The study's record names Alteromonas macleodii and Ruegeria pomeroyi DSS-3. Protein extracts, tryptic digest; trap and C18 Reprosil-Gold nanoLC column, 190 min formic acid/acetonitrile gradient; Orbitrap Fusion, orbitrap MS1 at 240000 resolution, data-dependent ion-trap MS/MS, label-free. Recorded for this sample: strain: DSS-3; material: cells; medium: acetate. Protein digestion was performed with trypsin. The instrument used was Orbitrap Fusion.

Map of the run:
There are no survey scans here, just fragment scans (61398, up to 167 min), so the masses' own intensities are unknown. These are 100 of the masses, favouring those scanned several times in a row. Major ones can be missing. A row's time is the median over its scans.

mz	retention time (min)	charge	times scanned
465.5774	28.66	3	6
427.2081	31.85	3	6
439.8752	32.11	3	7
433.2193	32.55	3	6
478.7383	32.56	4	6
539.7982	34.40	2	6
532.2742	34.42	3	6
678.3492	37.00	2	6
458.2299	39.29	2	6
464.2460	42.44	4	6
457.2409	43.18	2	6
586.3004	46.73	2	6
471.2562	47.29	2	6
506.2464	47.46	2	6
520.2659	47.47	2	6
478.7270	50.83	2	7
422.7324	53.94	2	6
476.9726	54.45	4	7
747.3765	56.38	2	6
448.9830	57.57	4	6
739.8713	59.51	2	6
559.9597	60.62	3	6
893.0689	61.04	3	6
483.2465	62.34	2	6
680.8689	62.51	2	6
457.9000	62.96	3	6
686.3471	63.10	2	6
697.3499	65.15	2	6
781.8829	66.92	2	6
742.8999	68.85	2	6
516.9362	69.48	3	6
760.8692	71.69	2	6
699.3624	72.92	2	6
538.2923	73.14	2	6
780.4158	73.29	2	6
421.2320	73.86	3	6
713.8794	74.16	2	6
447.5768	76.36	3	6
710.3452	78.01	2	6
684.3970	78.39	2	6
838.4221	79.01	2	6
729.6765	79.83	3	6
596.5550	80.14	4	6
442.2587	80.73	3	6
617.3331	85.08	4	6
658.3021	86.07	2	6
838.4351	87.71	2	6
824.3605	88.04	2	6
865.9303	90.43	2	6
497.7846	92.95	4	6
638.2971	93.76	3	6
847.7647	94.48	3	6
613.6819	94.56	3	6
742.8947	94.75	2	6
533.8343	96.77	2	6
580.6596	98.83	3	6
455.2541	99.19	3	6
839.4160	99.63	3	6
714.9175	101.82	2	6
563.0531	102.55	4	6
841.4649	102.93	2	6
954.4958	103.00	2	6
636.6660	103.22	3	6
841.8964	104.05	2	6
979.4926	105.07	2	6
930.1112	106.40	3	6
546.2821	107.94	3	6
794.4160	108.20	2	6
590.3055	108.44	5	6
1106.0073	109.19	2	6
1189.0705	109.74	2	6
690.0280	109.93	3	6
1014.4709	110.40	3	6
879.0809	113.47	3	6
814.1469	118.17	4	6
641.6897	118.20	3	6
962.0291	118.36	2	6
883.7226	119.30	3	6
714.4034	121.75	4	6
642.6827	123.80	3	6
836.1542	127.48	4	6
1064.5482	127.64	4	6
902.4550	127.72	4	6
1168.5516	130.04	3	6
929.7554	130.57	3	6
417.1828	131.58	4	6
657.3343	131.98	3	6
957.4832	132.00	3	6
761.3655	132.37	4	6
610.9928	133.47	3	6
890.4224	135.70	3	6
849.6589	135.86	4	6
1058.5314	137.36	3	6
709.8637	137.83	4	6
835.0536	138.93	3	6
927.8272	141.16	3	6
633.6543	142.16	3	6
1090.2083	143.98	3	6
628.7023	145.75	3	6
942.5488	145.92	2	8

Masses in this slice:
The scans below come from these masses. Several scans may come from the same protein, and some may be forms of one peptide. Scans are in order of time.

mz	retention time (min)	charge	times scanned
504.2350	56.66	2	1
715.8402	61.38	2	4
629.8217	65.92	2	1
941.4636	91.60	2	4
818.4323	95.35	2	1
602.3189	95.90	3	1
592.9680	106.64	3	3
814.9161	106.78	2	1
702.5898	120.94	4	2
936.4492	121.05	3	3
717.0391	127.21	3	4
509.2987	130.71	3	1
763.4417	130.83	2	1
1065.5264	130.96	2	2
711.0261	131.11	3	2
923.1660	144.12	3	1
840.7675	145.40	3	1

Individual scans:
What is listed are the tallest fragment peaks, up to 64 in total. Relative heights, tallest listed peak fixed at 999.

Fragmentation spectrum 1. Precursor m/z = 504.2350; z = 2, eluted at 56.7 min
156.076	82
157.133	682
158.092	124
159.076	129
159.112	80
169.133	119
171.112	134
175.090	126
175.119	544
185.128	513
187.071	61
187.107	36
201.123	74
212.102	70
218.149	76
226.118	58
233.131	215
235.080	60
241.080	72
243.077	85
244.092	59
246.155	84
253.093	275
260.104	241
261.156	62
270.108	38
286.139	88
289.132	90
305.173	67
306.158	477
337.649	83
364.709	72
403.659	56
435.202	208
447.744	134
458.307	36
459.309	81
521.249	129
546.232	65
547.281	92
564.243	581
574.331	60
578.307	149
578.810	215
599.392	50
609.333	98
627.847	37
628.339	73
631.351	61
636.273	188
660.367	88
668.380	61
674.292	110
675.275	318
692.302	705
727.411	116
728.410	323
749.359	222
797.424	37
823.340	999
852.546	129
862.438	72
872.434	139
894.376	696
Sequences that fit: {"LAMQEEMR": "99%"}
Peaks accounted for:
| m/z | ion |
|---|---|
| 157.13 | a2 |
| 158.09 | y1-NH3 |
| 175.12 | y1 |
| 185.13 | b2 |
| 260.10 | internal MQ |
| 289.13 | y2-NH3 |
| 306.16 | y2 |
| 337.65 | y5-H2O^2 |
| 403.66 | y6-NH3^2 |
| 435.20 | y3 |
| 546.23 | y4-H2O |
| 564.24 | y4 |
| 674.29 | y5-H2O |
| 675.28 | y5-NH3 |
| 692.30 | y5 |
| 823.34 | y6 |
| 894.38 | y7 |

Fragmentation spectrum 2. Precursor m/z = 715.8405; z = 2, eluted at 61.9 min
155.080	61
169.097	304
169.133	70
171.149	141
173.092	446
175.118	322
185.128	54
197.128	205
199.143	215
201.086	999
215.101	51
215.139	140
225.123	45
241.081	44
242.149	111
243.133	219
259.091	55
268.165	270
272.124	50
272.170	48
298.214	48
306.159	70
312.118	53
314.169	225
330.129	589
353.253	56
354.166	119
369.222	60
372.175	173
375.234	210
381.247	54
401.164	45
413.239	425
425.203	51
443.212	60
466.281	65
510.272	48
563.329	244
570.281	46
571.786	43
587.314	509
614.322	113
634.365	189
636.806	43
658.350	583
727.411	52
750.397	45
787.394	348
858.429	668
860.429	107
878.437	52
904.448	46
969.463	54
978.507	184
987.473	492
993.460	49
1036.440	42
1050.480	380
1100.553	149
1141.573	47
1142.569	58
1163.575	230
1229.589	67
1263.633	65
Sequences that fit: {"AEELEAEAPDTVR selected as M+1": "90%"}
Peaks accounted for:
| m/z | ion |
|---|---|
| 169.10 | internal AP |
| 173.09 | a2 |
| 175.12 | y1 |
| 201.09 | b2 |
| 215.14 | internal EL-CO |
| 225.12 | internal EL-H2O |
| 241.08 | internal EE-H2O |
| 243.13 | internal EL |
| 259.09 | internal EE |
| 272.12 | internal AEA |
| 312.12 | b3-H2O |
| 314.17 | internal LEA |
| 330.13 | b3 |
| 354.17 | internal EEL-H2O |
| 372.18 | internal EEL |
| 375.23 | y3 |
| 401.16 | internal EAEA |
| 425.20 | b4-H2O |
| 443.21 | b4 |
| 570.28 | y5-NH3 |
| 587.31 | y5 |
| 658.35 | y6 |
| 787.39 | y7 |
| 858.43 | y8 |
| 969.46 | y9-H2O |
| 987.47 | y9 |
| 1100.55 | y10 |
| 1229.59 | y11 |

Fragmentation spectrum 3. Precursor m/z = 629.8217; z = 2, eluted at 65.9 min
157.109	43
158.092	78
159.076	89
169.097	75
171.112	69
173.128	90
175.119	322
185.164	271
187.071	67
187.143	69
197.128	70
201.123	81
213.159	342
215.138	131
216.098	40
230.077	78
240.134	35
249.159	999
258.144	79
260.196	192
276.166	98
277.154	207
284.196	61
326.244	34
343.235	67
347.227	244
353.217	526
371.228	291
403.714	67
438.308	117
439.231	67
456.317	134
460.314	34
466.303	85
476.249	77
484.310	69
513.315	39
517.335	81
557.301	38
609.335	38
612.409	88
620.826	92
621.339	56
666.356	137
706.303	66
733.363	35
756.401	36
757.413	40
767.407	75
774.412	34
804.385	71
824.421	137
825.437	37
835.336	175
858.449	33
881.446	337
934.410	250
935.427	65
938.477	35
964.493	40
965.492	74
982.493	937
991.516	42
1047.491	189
Sequences that fit: {"YITGGTGGLYTR": "99%"}
Peaks accounted for:
| m/z | ion |
|---|---|
| 157.11 | y1-H2O |
| 158.09 | y1-NH3 |
| 159.08 | internal TG |
| 171.11 | internal GL |
| 175.12 | y1 |
| 187.14 | internal IT-CO |
| 197.13 | internal IT-H2O |
| 215.14 | internal IT |
| 216.10 | internal TGG |
| 249.16 | a2 |
| 276.17 | y2 |
| 277.15 | b2 |
| 403.71 | y8-H2O^2 |
| 439.23 | y3 |
| 609.34 | y5 |
| 666.36 | y6 |
| 767.41 | y7 |
| 824.42 | y8 |
| 881.45 | y9 |
| 982.49 | y10 |
Likely co-fragmented peptide: VLIVEDDAETR [z=2] - b2 213.16, b3 326.24, y4 476.25, y6 706.30, y7 835.34, y8 934.41, y9 1047.49

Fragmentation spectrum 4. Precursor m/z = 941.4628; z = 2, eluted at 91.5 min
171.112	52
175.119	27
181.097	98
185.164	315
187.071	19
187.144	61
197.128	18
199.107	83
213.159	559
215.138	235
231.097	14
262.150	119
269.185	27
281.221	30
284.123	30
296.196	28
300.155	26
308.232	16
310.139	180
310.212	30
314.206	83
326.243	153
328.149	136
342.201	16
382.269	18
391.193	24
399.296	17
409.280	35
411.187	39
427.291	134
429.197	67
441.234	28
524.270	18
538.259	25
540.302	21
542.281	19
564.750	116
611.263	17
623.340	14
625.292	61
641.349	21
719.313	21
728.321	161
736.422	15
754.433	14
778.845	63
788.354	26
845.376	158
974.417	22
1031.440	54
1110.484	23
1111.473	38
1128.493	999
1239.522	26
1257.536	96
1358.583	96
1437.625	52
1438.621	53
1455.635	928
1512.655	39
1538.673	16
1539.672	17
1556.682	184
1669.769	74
Sequences that fit: {"LVITPTEPGEGYSFESR": "99%"}
Peaks accounted for:
| m/z | ion |
|---|---|
| 171.11 | internal TP-CO |
| 175.12 | y1 |
| 181.10 | internal TP-H2O |
| 185.16 | a2 |
| 187.07 | internal GE |
| 187.14 | internal IT-CO |
| 197.13 | internal IT-H2O |
| 199.11 | internal TP |
| 213.16 | b2 |
| 215.14 | internal IT |
| 231.10 | internal TE |
| 262.15 | y2 |
| 284.12 | internal EPG |
| 296.20 | internal VIT-H2O |
| 300.16 | internal TPT |
| 308.23 | b3-H2O |
| 310.14 | internal PTE-H2O |
| 314.21 | internal VIT |
| 326.24 | b3 |
| 328.15 | internal PTE |
| 391.19 | y3 |
| 399.30 | a4 |
| 409.28 | b4-H2O |
| 427.29 | b4 |
| 429.20 | internal TPTE |
| 538.26 | y4 |
| 564.75 | y10^2 |
| 611.26 | internal PTEPGE |
| 625.29 | y5 |
| 719.31 | y13-H2O^2 |
| 728.32 | y13^2 |
| 736.42 | b7-H2O |
| 754.43 | b7 |
| 778.85 | y14^2 |
| 788.35 | y6 |
| 845.38 | y7 |
| 974.42 | y8 |
| 1031.44 | y9 |
| 1110.48 | y10-H2O |
| 1111.47 | y10-NH3 |
| 1128.49 | y10 |
| 1239.52 | y11-H2O |
| 1257.54 | y11 |
| 1358.58 | y12 |
| 1437.63 | y13-H2O |
| 1438.62 | y13-H2O M+1 |
| 1455.64 | y13 |
| 1538.67 | y14-H2O |
| 1539.67 | y14-H2O M+1 |
| 1556.68 | y14 |
| 1669.77 | y15 |

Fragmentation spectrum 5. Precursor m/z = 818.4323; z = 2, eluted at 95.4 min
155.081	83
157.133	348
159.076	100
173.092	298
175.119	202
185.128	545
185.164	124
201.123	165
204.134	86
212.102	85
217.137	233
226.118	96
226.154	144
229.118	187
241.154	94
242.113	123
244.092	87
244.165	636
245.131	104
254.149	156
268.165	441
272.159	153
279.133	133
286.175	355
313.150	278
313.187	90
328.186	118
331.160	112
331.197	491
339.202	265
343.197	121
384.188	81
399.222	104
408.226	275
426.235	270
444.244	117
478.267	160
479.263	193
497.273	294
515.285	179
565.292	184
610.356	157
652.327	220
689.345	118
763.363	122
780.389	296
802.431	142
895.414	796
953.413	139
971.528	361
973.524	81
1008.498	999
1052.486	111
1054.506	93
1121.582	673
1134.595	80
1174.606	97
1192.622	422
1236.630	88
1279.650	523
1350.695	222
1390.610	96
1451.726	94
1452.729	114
Sequences that fit: {"LATASALLDQSSFSPK": "99%"}
Peaks accounted for:
| m/z | ion |
|---|---|
| 155.08 | internal AT-H2O |
| 157.13 | a2 |
| 159.08 | internal AS |
| 173.09 | internal AT |
| 185.13 | b2 |
| 201.12 | internal LD-CO |
| 226.15 | y2-H2O |
| 229.12 | internal LD |
| 244.09 | internal DQ |
| 244.17 | y2 |
| 254.15 | internal SAL-H2O |
| 268.17 | b3-H2O |
| 272.16 | internal SAL |
| 286.18 | b3 |
| 313.19 | y3-H2O |
| 331.16 | internal ATAS |
| 331.20 | y3 |
| 339.20 | b4-H2O |
| 343.20 | internal ASAL |
| 426.24 | b5-H2O |
| 444.24 | b5 |
| 478.27 | y4 |
| 497.27 | b6-H2O |
| 515.29 | b6 |
| 565.29 | y5 |
| 610.36 | b7-H2O |
| 652.33 | y6 |
| 763.36 | y7-NH3 |
| 780.39 | y7 |
| 895.41 | y8 |
| 1008.50 | y9 |
| 1121.58 | y10 |
| 1174.61 | y11-H2O |
| 1192.62 | y11 |
| 1279.65 | y12 |
| 1350.70 | y13 |
| 1451.73 | y14 |
| 1452.73 | y14 M+1 |

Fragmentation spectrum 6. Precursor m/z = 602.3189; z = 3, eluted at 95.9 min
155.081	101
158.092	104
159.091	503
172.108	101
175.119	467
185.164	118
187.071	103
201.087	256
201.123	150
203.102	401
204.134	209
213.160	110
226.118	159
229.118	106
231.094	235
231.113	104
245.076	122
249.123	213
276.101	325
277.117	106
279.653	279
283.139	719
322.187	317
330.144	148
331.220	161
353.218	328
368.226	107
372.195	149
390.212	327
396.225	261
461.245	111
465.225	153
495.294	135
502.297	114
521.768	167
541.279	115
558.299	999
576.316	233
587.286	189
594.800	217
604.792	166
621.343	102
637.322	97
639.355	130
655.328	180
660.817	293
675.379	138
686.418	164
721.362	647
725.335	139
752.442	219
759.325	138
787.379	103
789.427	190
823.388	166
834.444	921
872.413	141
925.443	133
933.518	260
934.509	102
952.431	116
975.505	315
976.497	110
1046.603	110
Sequences that fit: {"NRPGLTIVEGEVTDFR selected as M+2": "90%"}
Peaks accounted for:
| m/z | ion |
|---|---|
| 158.09 | y1-NH3 |
| 175.12 | y1 |
| 322.19 | y2 |
| 621.34 | b6-H2O |
| 637.32 | y5 |
| 639.36 | b6 |
| 752.44 | b7 |
| 823.39 | y7 |
| 952.43 | y8 |

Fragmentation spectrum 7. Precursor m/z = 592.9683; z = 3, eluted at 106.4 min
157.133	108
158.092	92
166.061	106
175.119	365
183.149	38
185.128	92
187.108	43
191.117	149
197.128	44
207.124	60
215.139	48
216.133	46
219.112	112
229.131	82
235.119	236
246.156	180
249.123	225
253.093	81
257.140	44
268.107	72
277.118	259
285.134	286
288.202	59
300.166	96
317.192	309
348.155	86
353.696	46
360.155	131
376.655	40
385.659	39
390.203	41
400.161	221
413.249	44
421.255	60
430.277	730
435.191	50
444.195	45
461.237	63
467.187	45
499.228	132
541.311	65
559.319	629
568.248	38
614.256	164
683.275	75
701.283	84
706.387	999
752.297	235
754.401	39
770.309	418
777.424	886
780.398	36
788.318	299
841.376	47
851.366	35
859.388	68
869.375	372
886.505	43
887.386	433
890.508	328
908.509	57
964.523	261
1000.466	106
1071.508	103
Sequences that fit: {"FHDVDSSVLAFEIAAR": "99%"}
Peaks accounted for:
| m/z | ion |
|---|---|
| 157.13 | internal LA-CO |
| 158.09 | y1-NH3 |
| 175.12 | y1 |
| 185.13 | internal LA |
| 187.11 | internal SV |
| 191.12 | internal AF-CO |
| 219.11 | internal AF |
| 229.13 | y2-NH3 |
| 246.16 | y2 |
| 249.12 | internal FE-CO |
| 253.09 | internal HD |
| 257.14 | a2 |
| 277.12 | internal FE |
| 285.13 | b2 |
| 300.17 | y3-NH3 |
| 317.19 | y3 |
| 348.16 | internal AFE |
| 353.70 | y6^2 |
| 385.66 | b7-H2O^2 |
| 390.20 | internal FEI |
| 400.16 | b3 |
| 413.25 | y4-NH3 |
| 430.28 | y4 |
| 435.19 | b8-H2O^2 |
| 444.20 | b8^2 |
| 461.24 | internal LAFE |
| 467.19 | internal HDVD |
| 499.23 | b4 |
| 541.31 | y5-H2O |
| 559.32 | y5 |
| 614.26 | b5 |
| 683.28 | b6-H2O |
| 701.28 | b6 |
| 706.39 | y6 |
| 770.31 | b7-H2O |
| 777.42 | y7 |
| 788.32 | b7 |
| 859.39 | a8 |
| 869.38 | b8-H2O |
| 887.39 | b8 |
| 890.51 | y8 |
| 1000.47 | b9 |
| 1071.51 | b10 |

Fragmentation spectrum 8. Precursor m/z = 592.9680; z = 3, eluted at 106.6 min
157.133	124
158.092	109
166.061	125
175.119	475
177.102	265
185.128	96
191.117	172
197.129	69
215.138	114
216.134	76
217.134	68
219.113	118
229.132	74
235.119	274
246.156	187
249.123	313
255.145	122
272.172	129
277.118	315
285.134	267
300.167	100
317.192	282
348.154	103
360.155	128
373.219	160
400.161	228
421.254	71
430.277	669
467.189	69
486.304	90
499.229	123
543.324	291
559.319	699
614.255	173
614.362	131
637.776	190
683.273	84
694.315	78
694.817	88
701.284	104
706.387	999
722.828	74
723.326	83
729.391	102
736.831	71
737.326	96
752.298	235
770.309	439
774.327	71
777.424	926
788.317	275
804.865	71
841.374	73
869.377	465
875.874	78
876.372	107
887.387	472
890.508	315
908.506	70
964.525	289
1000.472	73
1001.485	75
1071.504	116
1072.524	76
Same precursor as scan 7 and at about the same time. The peaks in common include scan 7's y1, y2, y3, y4, y5, y6, y7 and y8.
Sequences that fit: {"FHDVDSSVLAFEIAAR": "99%"}
Peaks accounted for:
| m/z | ion |
|---|---|
| 157.13 | internal LA-CO |
| 158.09 | y1-NH3 |
| 175.12 | y1 |
| 185.13 | internal LA |
| 191.12 | internal AF-CO |
| 219.11 | internal AF |
| 229.13 | y2-NH3 |
| 246.16 | y2 |
| 249.12 | internal FE-CO |
| 277.12 | internal FE |
| 285.13 | b2 |
| 300.17 | y3-NH3 |
| 317.19 | y3 |
| 348.15 | internal AFE |
| 400.16 | b3 |
| 430.28 | y4 |
| 467.19 | internal HDVD |
| 499.23 | b4 |
| 559.32 | y5 |
| 614.26 | b5 |
| 683.27 | b6-H2O |
| 701.28 | b6 |
| 706.39 | y6 |
| 770.31 | b7-H2O |
| 777.42 | y7 |
| 788.32 | b7 |
| 869.38 | b8-H2O |
| 887.39 | b8 |
| 890.51 | y8 |
| 1000.47 | b9 |
| 1071.50 | b10 |

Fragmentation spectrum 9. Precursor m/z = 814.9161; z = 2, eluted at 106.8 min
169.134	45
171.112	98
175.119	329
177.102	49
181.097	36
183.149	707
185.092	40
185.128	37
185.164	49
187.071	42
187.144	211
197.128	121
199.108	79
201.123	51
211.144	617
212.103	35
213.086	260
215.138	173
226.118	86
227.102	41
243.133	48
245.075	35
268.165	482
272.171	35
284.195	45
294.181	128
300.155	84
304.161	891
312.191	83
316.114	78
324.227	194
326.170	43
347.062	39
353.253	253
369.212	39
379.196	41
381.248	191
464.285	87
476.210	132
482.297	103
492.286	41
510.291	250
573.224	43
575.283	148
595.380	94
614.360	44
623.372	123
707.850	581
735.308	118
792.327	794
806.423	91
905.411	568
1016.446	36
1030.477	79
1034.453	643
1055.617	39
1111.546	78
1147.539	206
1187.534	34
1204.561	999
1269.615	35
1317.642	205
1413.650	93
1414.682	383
Sequences that fit: {"LTPLGLELGC[+57.0215]VGDER": "99%"}
Peaks accounted for:
| m/z | ion |
|---|---|
| 171.11 | internal LG |
| 175.12 | y1 |
| 181.10 | internal TP-H2O |
| 183.15 | internal PL-CO |
| 187.14 | a2 |
| 197.13 | b2-H2O |
| 199.11 | internal TP |
| 211.14 | internal PL |
| 215.14 | b2 |
| 243.13 | internal LE |
| 245.08 | internal DE |
| 268.17 | internal PLG |
| 284.20 | a3 |
| 294.18 | b3-H2O |
| 300.16 | internal GLE |
| 304.16 | y2 |
| 312.19 | b3 |
| 369.21 | internal TPLG |
| 381.25 | internal PLGL |
| 464.29 | b5-H2O |
| 476.21 | y4 |
| 482.30 | b5 |
| 510.29 | internal PLGLE |
| 595.38 | b6 |
| 623.37 | internal PLGLEL |
| 707.85 | y13^2 |
| 735.31 | y6 |
| 792.33 | y7 |
| 905.41 | y8 |
| 1016.45 | y9-H2O |
| 1034.45 | y9 |
| 1147.54 | y10 |
| 1187.53 | y11-NH3 |
| 1204.56 | y11 |
| 1317.64 | y12 |

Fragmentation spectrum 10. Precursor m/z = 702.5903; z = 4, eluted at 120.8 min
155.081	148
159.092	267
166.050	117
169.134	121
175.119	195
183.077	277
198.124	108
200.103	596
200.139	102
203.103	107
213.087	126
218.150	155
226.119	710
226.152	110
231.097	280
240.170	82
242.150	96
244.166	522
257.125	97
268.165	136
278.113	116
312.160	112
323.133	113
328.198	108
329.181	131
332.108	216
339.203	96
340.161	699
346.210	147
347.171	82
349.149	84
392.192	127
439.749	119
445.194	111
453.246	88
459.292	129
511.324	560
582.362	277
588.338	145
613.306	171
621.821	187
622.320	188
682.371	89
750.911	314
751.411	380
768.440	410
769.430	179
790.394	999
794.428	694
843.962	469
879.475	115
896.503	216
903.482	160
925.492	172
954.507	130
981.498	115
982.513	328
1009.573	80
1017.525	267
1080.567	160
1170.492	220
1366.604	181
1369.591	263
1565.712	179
Sequences that fit: {"AQFTMLFDHYDPVPQNISDEIQAK": "90%"}
Peaks accounted for:
| m/z | ion |
|---|---|
| 183.08 | b2-NH3 |
| 200.10 | b2 |
| 200.14 | y2-H2O |
| 218.15 | y2 |
| 328.20 | y3-H2O |
| 329.18 | y3-NH3 |
| 332.11 | internal SDE |
| 340.16 | internal PQN |
| 346.21 | y3 |
| 347.17 | b3 |
| 445.19 | internal ISDE |
| 453.25 | internal PQNI |
| 459.29 | y4 |
| 588.34 | y5 |
| 613.31 | y11-NH3^2 |
| 621.82 | y11^2 |
| 622.32 | y11^2 M+1 |
| 790.39 | y7 |
| 903.48 | y8 |
| 1017.53 | y9 |
| 1369.59 | b11 |
| 1565.71 | b13 |

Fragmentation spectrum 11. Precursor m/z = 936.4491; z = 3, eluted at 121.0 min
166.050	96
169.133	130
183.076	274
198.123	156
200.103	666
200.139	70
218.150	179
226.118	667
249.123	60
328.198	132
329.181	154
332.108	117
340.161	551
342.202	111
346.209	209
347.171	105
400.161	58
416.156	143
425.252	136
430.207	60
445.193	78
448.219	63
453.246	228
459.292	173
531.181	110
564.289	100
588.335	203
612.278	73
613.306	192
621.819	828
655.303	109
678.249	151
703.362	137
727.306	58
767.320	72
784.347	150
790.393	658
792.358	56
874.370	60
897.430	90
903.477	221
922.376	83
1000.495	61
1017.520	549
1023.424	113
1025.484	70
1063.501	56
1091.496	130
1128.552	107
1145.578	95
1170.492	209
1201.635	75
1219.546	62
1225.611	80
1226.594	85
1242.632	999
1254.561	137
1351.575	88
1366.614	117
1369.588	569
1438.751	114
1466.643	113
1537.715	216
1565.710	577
The same neutral mass as scan 10, in a different charge state and at about the same time. Shared peaks include scan 10's y2, y3, y4, y5, y7, y8, y9 and y11^2.
Sequences that fit: {"AQFTMLFDHYDPVPQNISDEIQAK": "99%"}
Peaks accounted for:
| m/z | ion |
|---|---|
| 183.08 | b2-NH3 |
| 198.12 | internal PQ-CO |
| 200.10 | b2 |
| 200.14 | y2-H2O |
| 218.15 | y2 |
| 226.12 | internal PQ |
| 249.12 | internal FT |
| 328.20 | y3-H2O |
| 329.18 | y3-NH3 |
| 332.11 | internal SDE |
| 340.16 | internal PQN |
| 346.21 | y3 |
| 347.17 | b3 |
| 400.16 | internal FDH |
| 416.16 | internal DHY |
| 430.21 | b4-H2O |
| 445.19 | internal ISDE |
| 448.22 | b4 |
| 453.25 | internal PQNI |
| 459.29 | y4 |
| 531.18 | internal DHYD |
| 564.29 | y10-H2O^2 |
| 588.34 | y5 |
| 613.31 | y11-NH3^2 |
| 621.82 | y11^2 |
| 655.30 | internal PQNISD |
| 703.36 | y6 |
| 790.39 | y7 |
| 903.48 | y8 |
| 1000.50 | y9-NH3 |
| 1017.52 | y9 |
| 1063.50 | a9 |
| 1091.50 | b9 |
| 1128.55 | y10-NH3 |
| 1145.58 | y10 |
| 1225.61 | y11-NH3 |
| 1242.63 | y11 |
| 1254.56 | b10 |
| 1351.58 | b11-H2O |
| 1369.59 | b11 |
| 1438.75 | y13 |
| 1466.64 | b12 |
| 1537.72 | a13 |
| 1565.71 | b13 |

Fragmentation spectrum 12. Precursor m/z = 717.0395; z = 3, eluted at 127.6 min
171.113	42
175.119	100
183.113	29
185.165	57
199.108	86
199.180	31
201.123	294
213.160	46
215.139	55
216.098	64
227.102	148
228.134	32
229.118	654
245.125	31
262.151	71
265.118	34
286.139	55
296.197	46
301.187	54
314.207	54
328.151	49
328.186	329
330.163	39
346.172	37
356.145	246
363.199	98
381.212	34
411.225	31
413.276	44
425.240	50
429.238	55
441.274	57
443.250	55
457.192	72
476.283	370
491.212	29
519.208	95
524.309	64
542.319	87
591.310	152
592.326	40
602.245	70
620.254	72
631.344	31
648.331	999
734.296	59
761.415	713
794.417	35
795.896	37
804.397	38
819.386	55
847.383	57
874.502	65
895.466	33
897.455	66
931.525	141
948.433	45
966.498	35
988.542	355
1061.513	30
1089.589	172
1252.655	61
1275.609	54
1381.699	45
Sequences that fit: {"VEVITPEEYTGGIIGDLTSR": "99%"}
Peaks accounted for:
| m/z | ion |
|---|---|
| 171.11 | internal GI |
| 175.12 | y1 |
| 185.17 | internal VI-CO |
| 199.11 | internal TP |
| 201.12 | a2 |
| 213.16 | internal VI |
| 215.14 | internal IT |
| 216.10 | internal TGG |
| 227.10 | internal PE |
| 228.13 | internal GGI |
| 229.12 | b2 |
| 245.13 | y2-NH3 |
| 262.15 | y2 |
| 265.12 | internal YT |
| 286.14 | internal IGD |
| 296.20 | internal VIT-H2O |
| 314.21 | internal VIT |
| 328.15 | internal TPE |
| 328.19 | b3 |
| 330.16 | internal DLT |
| 346.17 | y3-NH3 |
| 356.15 | internal PEE |
| 363.20 | y3 |
| 381.21 | y7^2 |
| 413.28 | a4 |
| 429.24 | y8-NH3^2 |
| 441.27 | b4 |
| 443.25 | internal EVIT |
| 457.19 | internal TPEE |
| 476.28 | y4 |
| 519.21 | internal PEEY |
| 524.31 | b5-H2O |
| 542.32 | b5 |
| 591.31 | y5 |
| 620.25 | internal PEEYT |
| 648.33 | y6 |
| 761.42 | y7 |
| 804.40 | y15^2 |
| 874.50 | y8 |
| 897.46 | b8 |
| 931.53 | y9 |
| 988.54 | y10 |
| 1089.59 | y11 |
| 1252.66 | y12 |
| 1275.61 | b12 |
| 1381.70 | y13 |

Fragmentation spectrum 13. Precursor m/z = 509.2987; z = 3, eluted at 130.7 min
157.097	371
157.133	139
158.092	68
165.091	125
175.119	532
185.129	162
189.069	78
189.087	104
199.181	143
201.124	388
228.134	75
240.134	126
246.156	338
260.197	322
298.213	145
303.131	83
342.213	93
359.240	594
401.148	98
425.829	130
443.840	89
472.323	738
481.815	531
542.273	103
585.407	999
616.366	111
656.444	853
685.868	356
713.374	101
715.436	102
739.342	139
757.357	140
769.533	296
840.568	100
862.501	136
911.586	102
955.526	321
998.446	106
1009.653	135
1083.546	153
Sequences that fit: {"VEGMTPAALALILAR": "99%"}
Peaks accounted for:
| m/z | ion |
|---|---|
| 157.13 | internal AL-CO |
| 158.09 | y1-NH3 |
| 175.12 | y1 |
| 185.13 | internal AL |
| 189.07 | internal GM |
| 201.12 | a2 |
| 240.13 | internal PAA |
| 246.16 | y2 |
| 298.21 | internal LAL |
| 342.21 | y3-NH3 |
| 359.24 | y3 |
| 472.32 | y4 |
| 585.41 | y5 |
| 656.44 | y6 |
| 739.34 | b8-H2O |
| 757.36 | b8 |
| 769.53 | y7 |
| 840.57 | y8 |

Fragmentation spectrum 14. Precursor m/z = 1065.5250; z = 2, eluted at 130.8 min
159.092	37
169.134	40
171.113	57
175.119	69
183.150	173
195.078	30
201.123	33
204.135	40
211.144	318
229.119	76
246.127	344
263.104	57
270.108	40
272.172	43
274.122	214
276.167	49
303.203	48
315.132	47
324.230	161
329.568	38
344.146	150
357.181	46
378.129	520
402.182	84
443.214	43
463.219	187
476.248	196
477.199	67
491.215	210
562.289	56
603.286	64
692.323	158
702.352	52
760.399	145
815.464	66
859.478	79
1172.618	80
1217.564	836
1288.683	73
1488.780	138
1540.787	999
Sequences that fit: {"FDDLVPLIPELADTDAETR": "90%"}
Peaks accounted for:
| m/z | ion |
|---|---|
| 175.12 | y1 |
| 183.15 | internal PL-CO |
| 201.12 | internal DL-CO |
| 211.14 | internal PL |
| 229.12 | internal DL |
| 263.10 | b2 |
| 276.17 | y2 |
| 324.23 | internal PLI |
| 344.15 | internal DDL |
| 378.13 | b3 |
| 443.21 | internal DDLV |
| 463.22 | a4 |
| 476.25 | y4 |
| 491.22 | b4 |
| 692.32 | y6 |
| 1217.56 | y11 |
| 1540.79 | y14 |

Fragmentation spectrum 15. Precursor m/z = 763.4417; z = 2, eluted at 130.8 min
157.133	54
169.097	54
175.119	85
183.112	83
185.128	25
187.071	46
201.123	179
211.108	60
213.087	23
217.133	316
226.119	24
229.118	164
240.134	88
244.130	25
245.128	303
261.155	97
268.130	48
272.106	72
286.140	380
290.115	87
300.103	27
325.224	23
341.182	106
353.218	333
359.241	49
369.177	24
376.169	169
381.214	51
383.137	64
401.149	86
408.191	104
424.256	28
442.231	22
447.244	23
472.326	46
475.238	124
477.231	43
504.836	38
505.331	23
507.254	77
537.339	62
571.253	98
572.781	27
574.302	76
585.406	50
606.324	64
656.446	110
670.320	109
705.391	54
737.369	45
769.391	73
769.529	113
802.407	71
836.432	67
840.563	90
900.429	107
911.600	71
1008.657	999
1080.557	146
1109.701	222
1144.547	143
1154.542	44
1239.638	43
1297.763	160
The same neutral mass as scan 13, at another charge and at about the same time. Shared peaks include that scan's y1, y3, y4, y5, y6, y7 and y8.
Sequences that fit: {"VEGMTPAALALILAR": "99%"}
Peaks accounted for:
| m/z | ion |
|---|---|
| 157.13 | internal AL-CO |
| 169.10 | internal PA |
| 175.12 | y1 |
| 185.13 | internal AL |
| 187.07 | internal EG |
| 201.12 | a2 |
| 211.11 | b2-H2O |
| 229.12 | b2 |
| 240.13 | internal PAA |
| 268.13 | b3-H2O |
| 272.11 | internal GMT-H2O |
| 286.14 | b3 |
| 290.12 | internal GMT |
| 341.18 | internal TPAA |
| 353.22 | internal PAAL |
| 359.24 | y3 |
| 424.26 | internal PAALA |
| 472.33 | y4 |
| 504.84 | y10^2 |
| 537.34 | internal PAALAL |
| 585.41 | y5 |
| 656.45 | y6 |
| 705.39 | y14-NH3^2 |
| 769.53 | y7 |
| 840.56 | y8 |
| 911.60 | y9 |
| 1008.66 | y10 |
| 1109.70 | y11 |
| 1297.76 | y13 |

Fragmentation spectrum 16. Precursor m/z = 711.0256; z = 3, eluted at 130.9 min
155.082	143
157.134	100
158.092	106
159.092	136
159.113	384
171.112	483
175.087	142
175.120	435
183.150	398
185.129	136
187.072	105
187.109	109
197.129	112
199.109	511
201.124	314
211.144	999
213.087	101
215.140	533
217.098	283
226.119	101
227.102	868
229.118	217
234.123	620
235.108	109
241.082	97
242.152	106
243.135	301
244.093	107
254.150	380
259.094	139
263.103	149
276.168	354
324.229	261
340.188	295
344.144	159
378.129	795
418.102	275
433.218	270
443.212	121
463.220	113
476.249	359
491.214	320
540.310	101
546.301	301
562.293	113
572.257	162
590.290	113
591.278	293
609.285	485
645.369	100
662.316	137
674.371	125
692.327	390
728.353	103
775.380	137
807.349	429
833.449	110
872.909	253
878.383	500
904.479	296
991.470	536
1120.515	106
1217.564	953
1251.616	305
Sequences that fit: {"FDDLVPLIPELADTDAETR selected as M+1": "99%"}
Peaks accounted for:
| m/z | ion |
|---|---|
| 158.09 | y1-NH3 |
| 175.12 | y1 |
| 235.11 | a2 |
| 263.10 | b2 |
| 276.17 | y2 |
| 324.23 | internal PLI |
| 340.19 | internal IPE |
| 344.14 | internal DDL |
| 378.13 | b3 |
| 443.21 | internal DDLV |
| 463.22 | a4 |
| 476.25 | y4 |
| 491.21 | b4 |
| 590.29 | b5 |
| 591.28 | y5 |
| 609.29 | y11^2 |
| 692.33 | y6 |
| 807.35 | y7 |
| 878.38 | y8 |
| 991.47 | y9 |
| 1120.52 | y10 |
| 1217.56 | y11 |

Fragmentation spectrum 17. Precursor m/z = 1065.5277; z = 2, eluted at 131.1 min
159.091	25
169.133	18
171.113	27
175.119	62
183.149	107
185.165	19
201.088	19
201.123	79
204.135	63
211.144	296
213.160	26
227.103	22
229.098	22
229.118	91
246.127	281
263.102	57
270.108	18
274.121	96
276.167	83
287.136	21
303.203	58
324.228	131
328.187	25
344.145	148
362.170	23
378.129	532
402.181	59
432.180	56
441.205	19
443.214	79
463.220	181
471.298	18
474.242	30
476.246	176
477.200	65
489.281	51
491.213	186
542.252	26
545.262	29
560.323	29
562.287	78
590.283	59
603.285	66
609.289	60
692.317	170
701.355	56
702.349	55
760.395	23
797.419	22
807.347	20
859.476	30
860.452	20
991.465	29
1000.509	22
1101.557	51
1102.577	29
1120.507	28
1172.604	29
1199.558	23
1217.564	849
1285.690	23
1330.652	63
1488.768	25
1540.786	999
The same precursor as scan 14 and at about the same time. Shared peaks include that scan's b3, b4, y1, y2, y4, y6, y11 and y14.
Sequences that fit: {"FDDLVPLIPELADTDAETR": "99%"}
Peaks accounted for:
| m/z | ion |
|---|---|
| 175.12 | y1 |
| 183.15 | internal PL-CO |
| 185.17 | internal LV-CO |
| 201.09 | internal AE |
| 201.12 | internal DL-CO |
| 211.14 | internal PL |
| 213.16 | internal LV |
| 227.10 | internal PE |
| 229.12 | internal DL |
| 263.10 | b2 |
| 276.17 | y2 |
| 324.23 | internal PLI |
| 328.19 | internal DLV |
| 344.15 | internal DDL |
| 378.13 | b3 |
| 443.21 | internal DDLV |
| 463.22 | a4 |
| 476.25 | y4 |
| 491.21 | b4 |
| 562.29 | a5 |
| 590.28 | b5 |
| 609.29 | y11^2 |
| 692.32 | y6 |
| 807.35 | y7 |
| 991.47 | y9 |
| 1120.51 | y10 |
| 1199.56 | y11-H2O |
| 1217.56 | y11 |
| 1330.65 | y12 |
| 1540.79 | y14 |

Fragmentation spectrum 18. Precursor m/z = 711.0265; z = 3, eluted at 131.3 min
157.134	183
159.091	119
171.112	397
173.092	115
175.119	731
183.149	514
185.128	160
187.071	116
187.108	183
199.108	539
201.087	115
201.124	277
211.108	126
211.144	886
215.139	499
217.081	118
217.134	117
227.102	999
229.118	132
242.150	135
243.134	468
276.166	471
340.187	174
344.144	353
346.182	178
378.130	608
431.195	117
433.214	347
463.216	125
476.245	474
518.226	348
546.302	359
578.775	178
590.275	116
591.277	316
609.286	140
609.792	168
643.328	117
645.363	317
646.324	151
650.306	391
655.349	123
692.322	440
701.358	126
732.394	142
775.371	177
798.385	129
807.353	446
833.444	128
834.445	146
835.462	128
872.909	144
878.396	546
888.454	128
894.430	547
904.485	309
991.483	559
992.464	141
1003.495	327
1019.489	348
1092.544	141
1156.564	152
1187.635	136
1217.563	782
Sequences that fit: {"FDDLVPLIPELADTDAETR selected as M+1": "99%"}
Peaks accounted for:
| m/z | ion |
|---|---|
| 175.12 | y1 |
| 276.17 | y2 |
| 340.19 | internal IPE |
| 344.14 | internal DDL |
| 378.13 | b3 |
| 476.25 | y4 |
| 590.28 | b5 |
| 591.28 | y5 |
| 609.29 | y11^2 |
| 609.79 | y11^2 M+1 |
| 692.32 | y6 |
| 807.35 | y7 |
| 878.40 | y8 |
| 991.48 | y9 |
| 1217.56 | y11 |

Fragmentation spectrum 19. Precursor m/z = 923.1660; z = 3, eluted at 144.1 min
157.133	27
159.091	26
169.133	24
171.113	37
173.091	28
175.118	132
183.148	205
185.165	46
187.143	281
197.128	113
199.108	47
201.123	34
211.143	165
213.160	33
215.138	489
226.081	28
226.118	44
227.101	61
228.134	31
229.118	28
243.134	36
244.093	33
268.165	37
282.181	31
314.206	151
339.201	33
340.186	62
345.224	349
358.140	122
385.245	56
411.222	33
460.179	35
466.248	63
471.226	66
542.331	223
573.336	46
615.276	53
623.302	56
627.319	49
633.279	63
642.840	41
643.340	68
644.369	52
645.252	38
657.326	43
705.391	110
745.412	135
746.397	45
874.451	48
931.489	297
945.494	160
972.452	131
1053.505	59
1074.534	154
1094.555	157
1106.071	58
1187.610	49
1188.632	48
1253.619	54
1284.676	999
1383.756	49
Sequences that fit: {"TLVALDDDEVVTLVPLEAETALDGLR": "90%"}
Peaks accounted for:
| m/z | ion |
|---|---|
| 171.11 | internal VA |
| 173.09 | internal TA |
| 175.12 | y1 |
| 183.15 | internal PL-CO |
| 185.17 | internal LV-CO |
| 187.14 | a2 |
| 197.13 | b2-H2O |
| 201.12 | internal VT |
| 211.14 | internal PL |
| 213.16 | internal LV |
| 215.14 | b2 |
| 229.12 | internal LD |
| 243.13 | internal LE |
| 314.21 | b3 |
| 340.19 | internal PLE |
| 345.22 | y3 |
| 385.25 | b4 |
| 411.22 | internal PLEA |
| 573.34 | y5 |
| 642.84 | y12^2 |
| 644.37 | y6 |
| 745.41 | y7 |
| 874.45 | y8 |
| 945.49 | y9 |
| 972.45 | b9 |
| 1053.51 | b10-H2O |
| 1074.53 | y10 |
| 1187.61 | y11 |
| 1253.62 | b12-H2O |
| 1284.68 | y12 |
| 1383.76 | y13 |

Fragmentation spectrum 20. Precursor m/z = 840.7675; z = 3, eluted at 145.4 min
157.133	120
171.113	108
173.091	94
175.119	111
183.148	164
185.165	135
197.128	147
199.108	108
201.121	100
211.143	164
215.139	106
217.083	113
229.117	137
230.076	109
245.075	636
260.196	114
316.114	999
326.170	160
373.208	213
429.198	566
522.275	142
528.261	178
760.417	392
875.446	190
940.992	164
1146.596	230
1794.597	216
Sequences that fit: {"DEALVIPIDFNFSALDGLSNELK": "90%"}
Peaks accounted for:
| m/z | ion |
|---|---|
| 171.11 | internal GL |
| 183.15 | internal IP-CO |
| 201.12 | internal LS |
| 211.14 | internal IP |
| 217.08 | a2 |
| 229.12 | internal ID |
| 245.08 | b2 |
| 260.20 | y2 |
| 316.11 | b3 |
| 326.17 | internal PID |
| 429.20 | b4 |
| 528.26 | b5 |
| 760.42 | y7 |
| 875.45 | y8 |
| 1146.60 | y11 |

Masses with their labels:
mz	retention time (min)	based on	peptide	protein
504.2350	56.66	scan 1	LAMQEEMR	mnmG
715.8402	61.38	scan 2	AEELEAEAPDTVR selected as M+1	Co-chaperone DjlA N-terminal domain-containing protein (Q5LTV3)
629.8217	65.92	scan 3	YITGGTGGLYTR	EthD domain-containing protein (Q5LKN8)
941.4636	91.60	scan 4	LVITPTEPGEGYSFESR	fusA
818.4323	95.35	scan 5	LATASALLDQSSFSPK	mnmG
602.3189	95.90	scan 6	NRPGLTIVEGEVTDFR selected as M+2	mnmG
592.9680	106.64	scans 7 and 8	FHDVDSSVLAFEIAAR	fusA
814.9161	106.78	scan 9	LTPLGLELGC[+57.0215]VGDER	mnmG
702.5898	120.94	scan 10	AQFTMLFDHYDPVPQNISDEIQAK	fusA
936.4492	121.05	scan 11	AQFTMLFDHYDPVPQNISDEIQAK	fusA
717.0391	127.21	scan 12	VEVITPEEYTGGIIGDLTSR	fusA
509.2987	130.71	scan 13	VEGMTPAALALILAR	mnmG
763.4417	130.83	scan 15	VEGMTPAALALILAR	mnmG
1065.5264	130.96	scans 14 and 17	FDDLVPLIPELADTDAETR	mnmG
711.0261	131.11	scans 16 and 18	FDDLVPLIPELADTDAETR selected as M+1	mnmG
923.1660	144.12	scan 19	TLVALDDDEVVTLVPLEAETALDGLR	EthD domain-containing protein (Q5LKN8)
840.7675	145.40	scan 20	DEALVIPIDFNFSALDGLSNELK	mnmG

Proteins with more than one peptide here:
- Scans 1, 5, 6, 9, 13, 14, 15, 16, 17, 18 and 20: 7 peptides of tRNA uridine 5-carboxymethylaminomethyl modification enzyme MnmG (mnmG, Q5LWF3). These scans cover residues 105-128, 446-460, 471-486, 515-533, 559-581 and 598-612 of its 622 residues.
- Scans 3 and 19: 2 peptides of EthD domain-containing protein (SPOA0343, Q5LKN8). These scans cover residues 33-58 and 182-193 of its 203 residues.
- Scans 4, 7, 8, 10, 11 and 12: 4 peptides of Elongation factor G (fusA, Q5LMR4). These scans cover residues 525-541, 585-600, 621-640 and 680-703 of its 705 residues.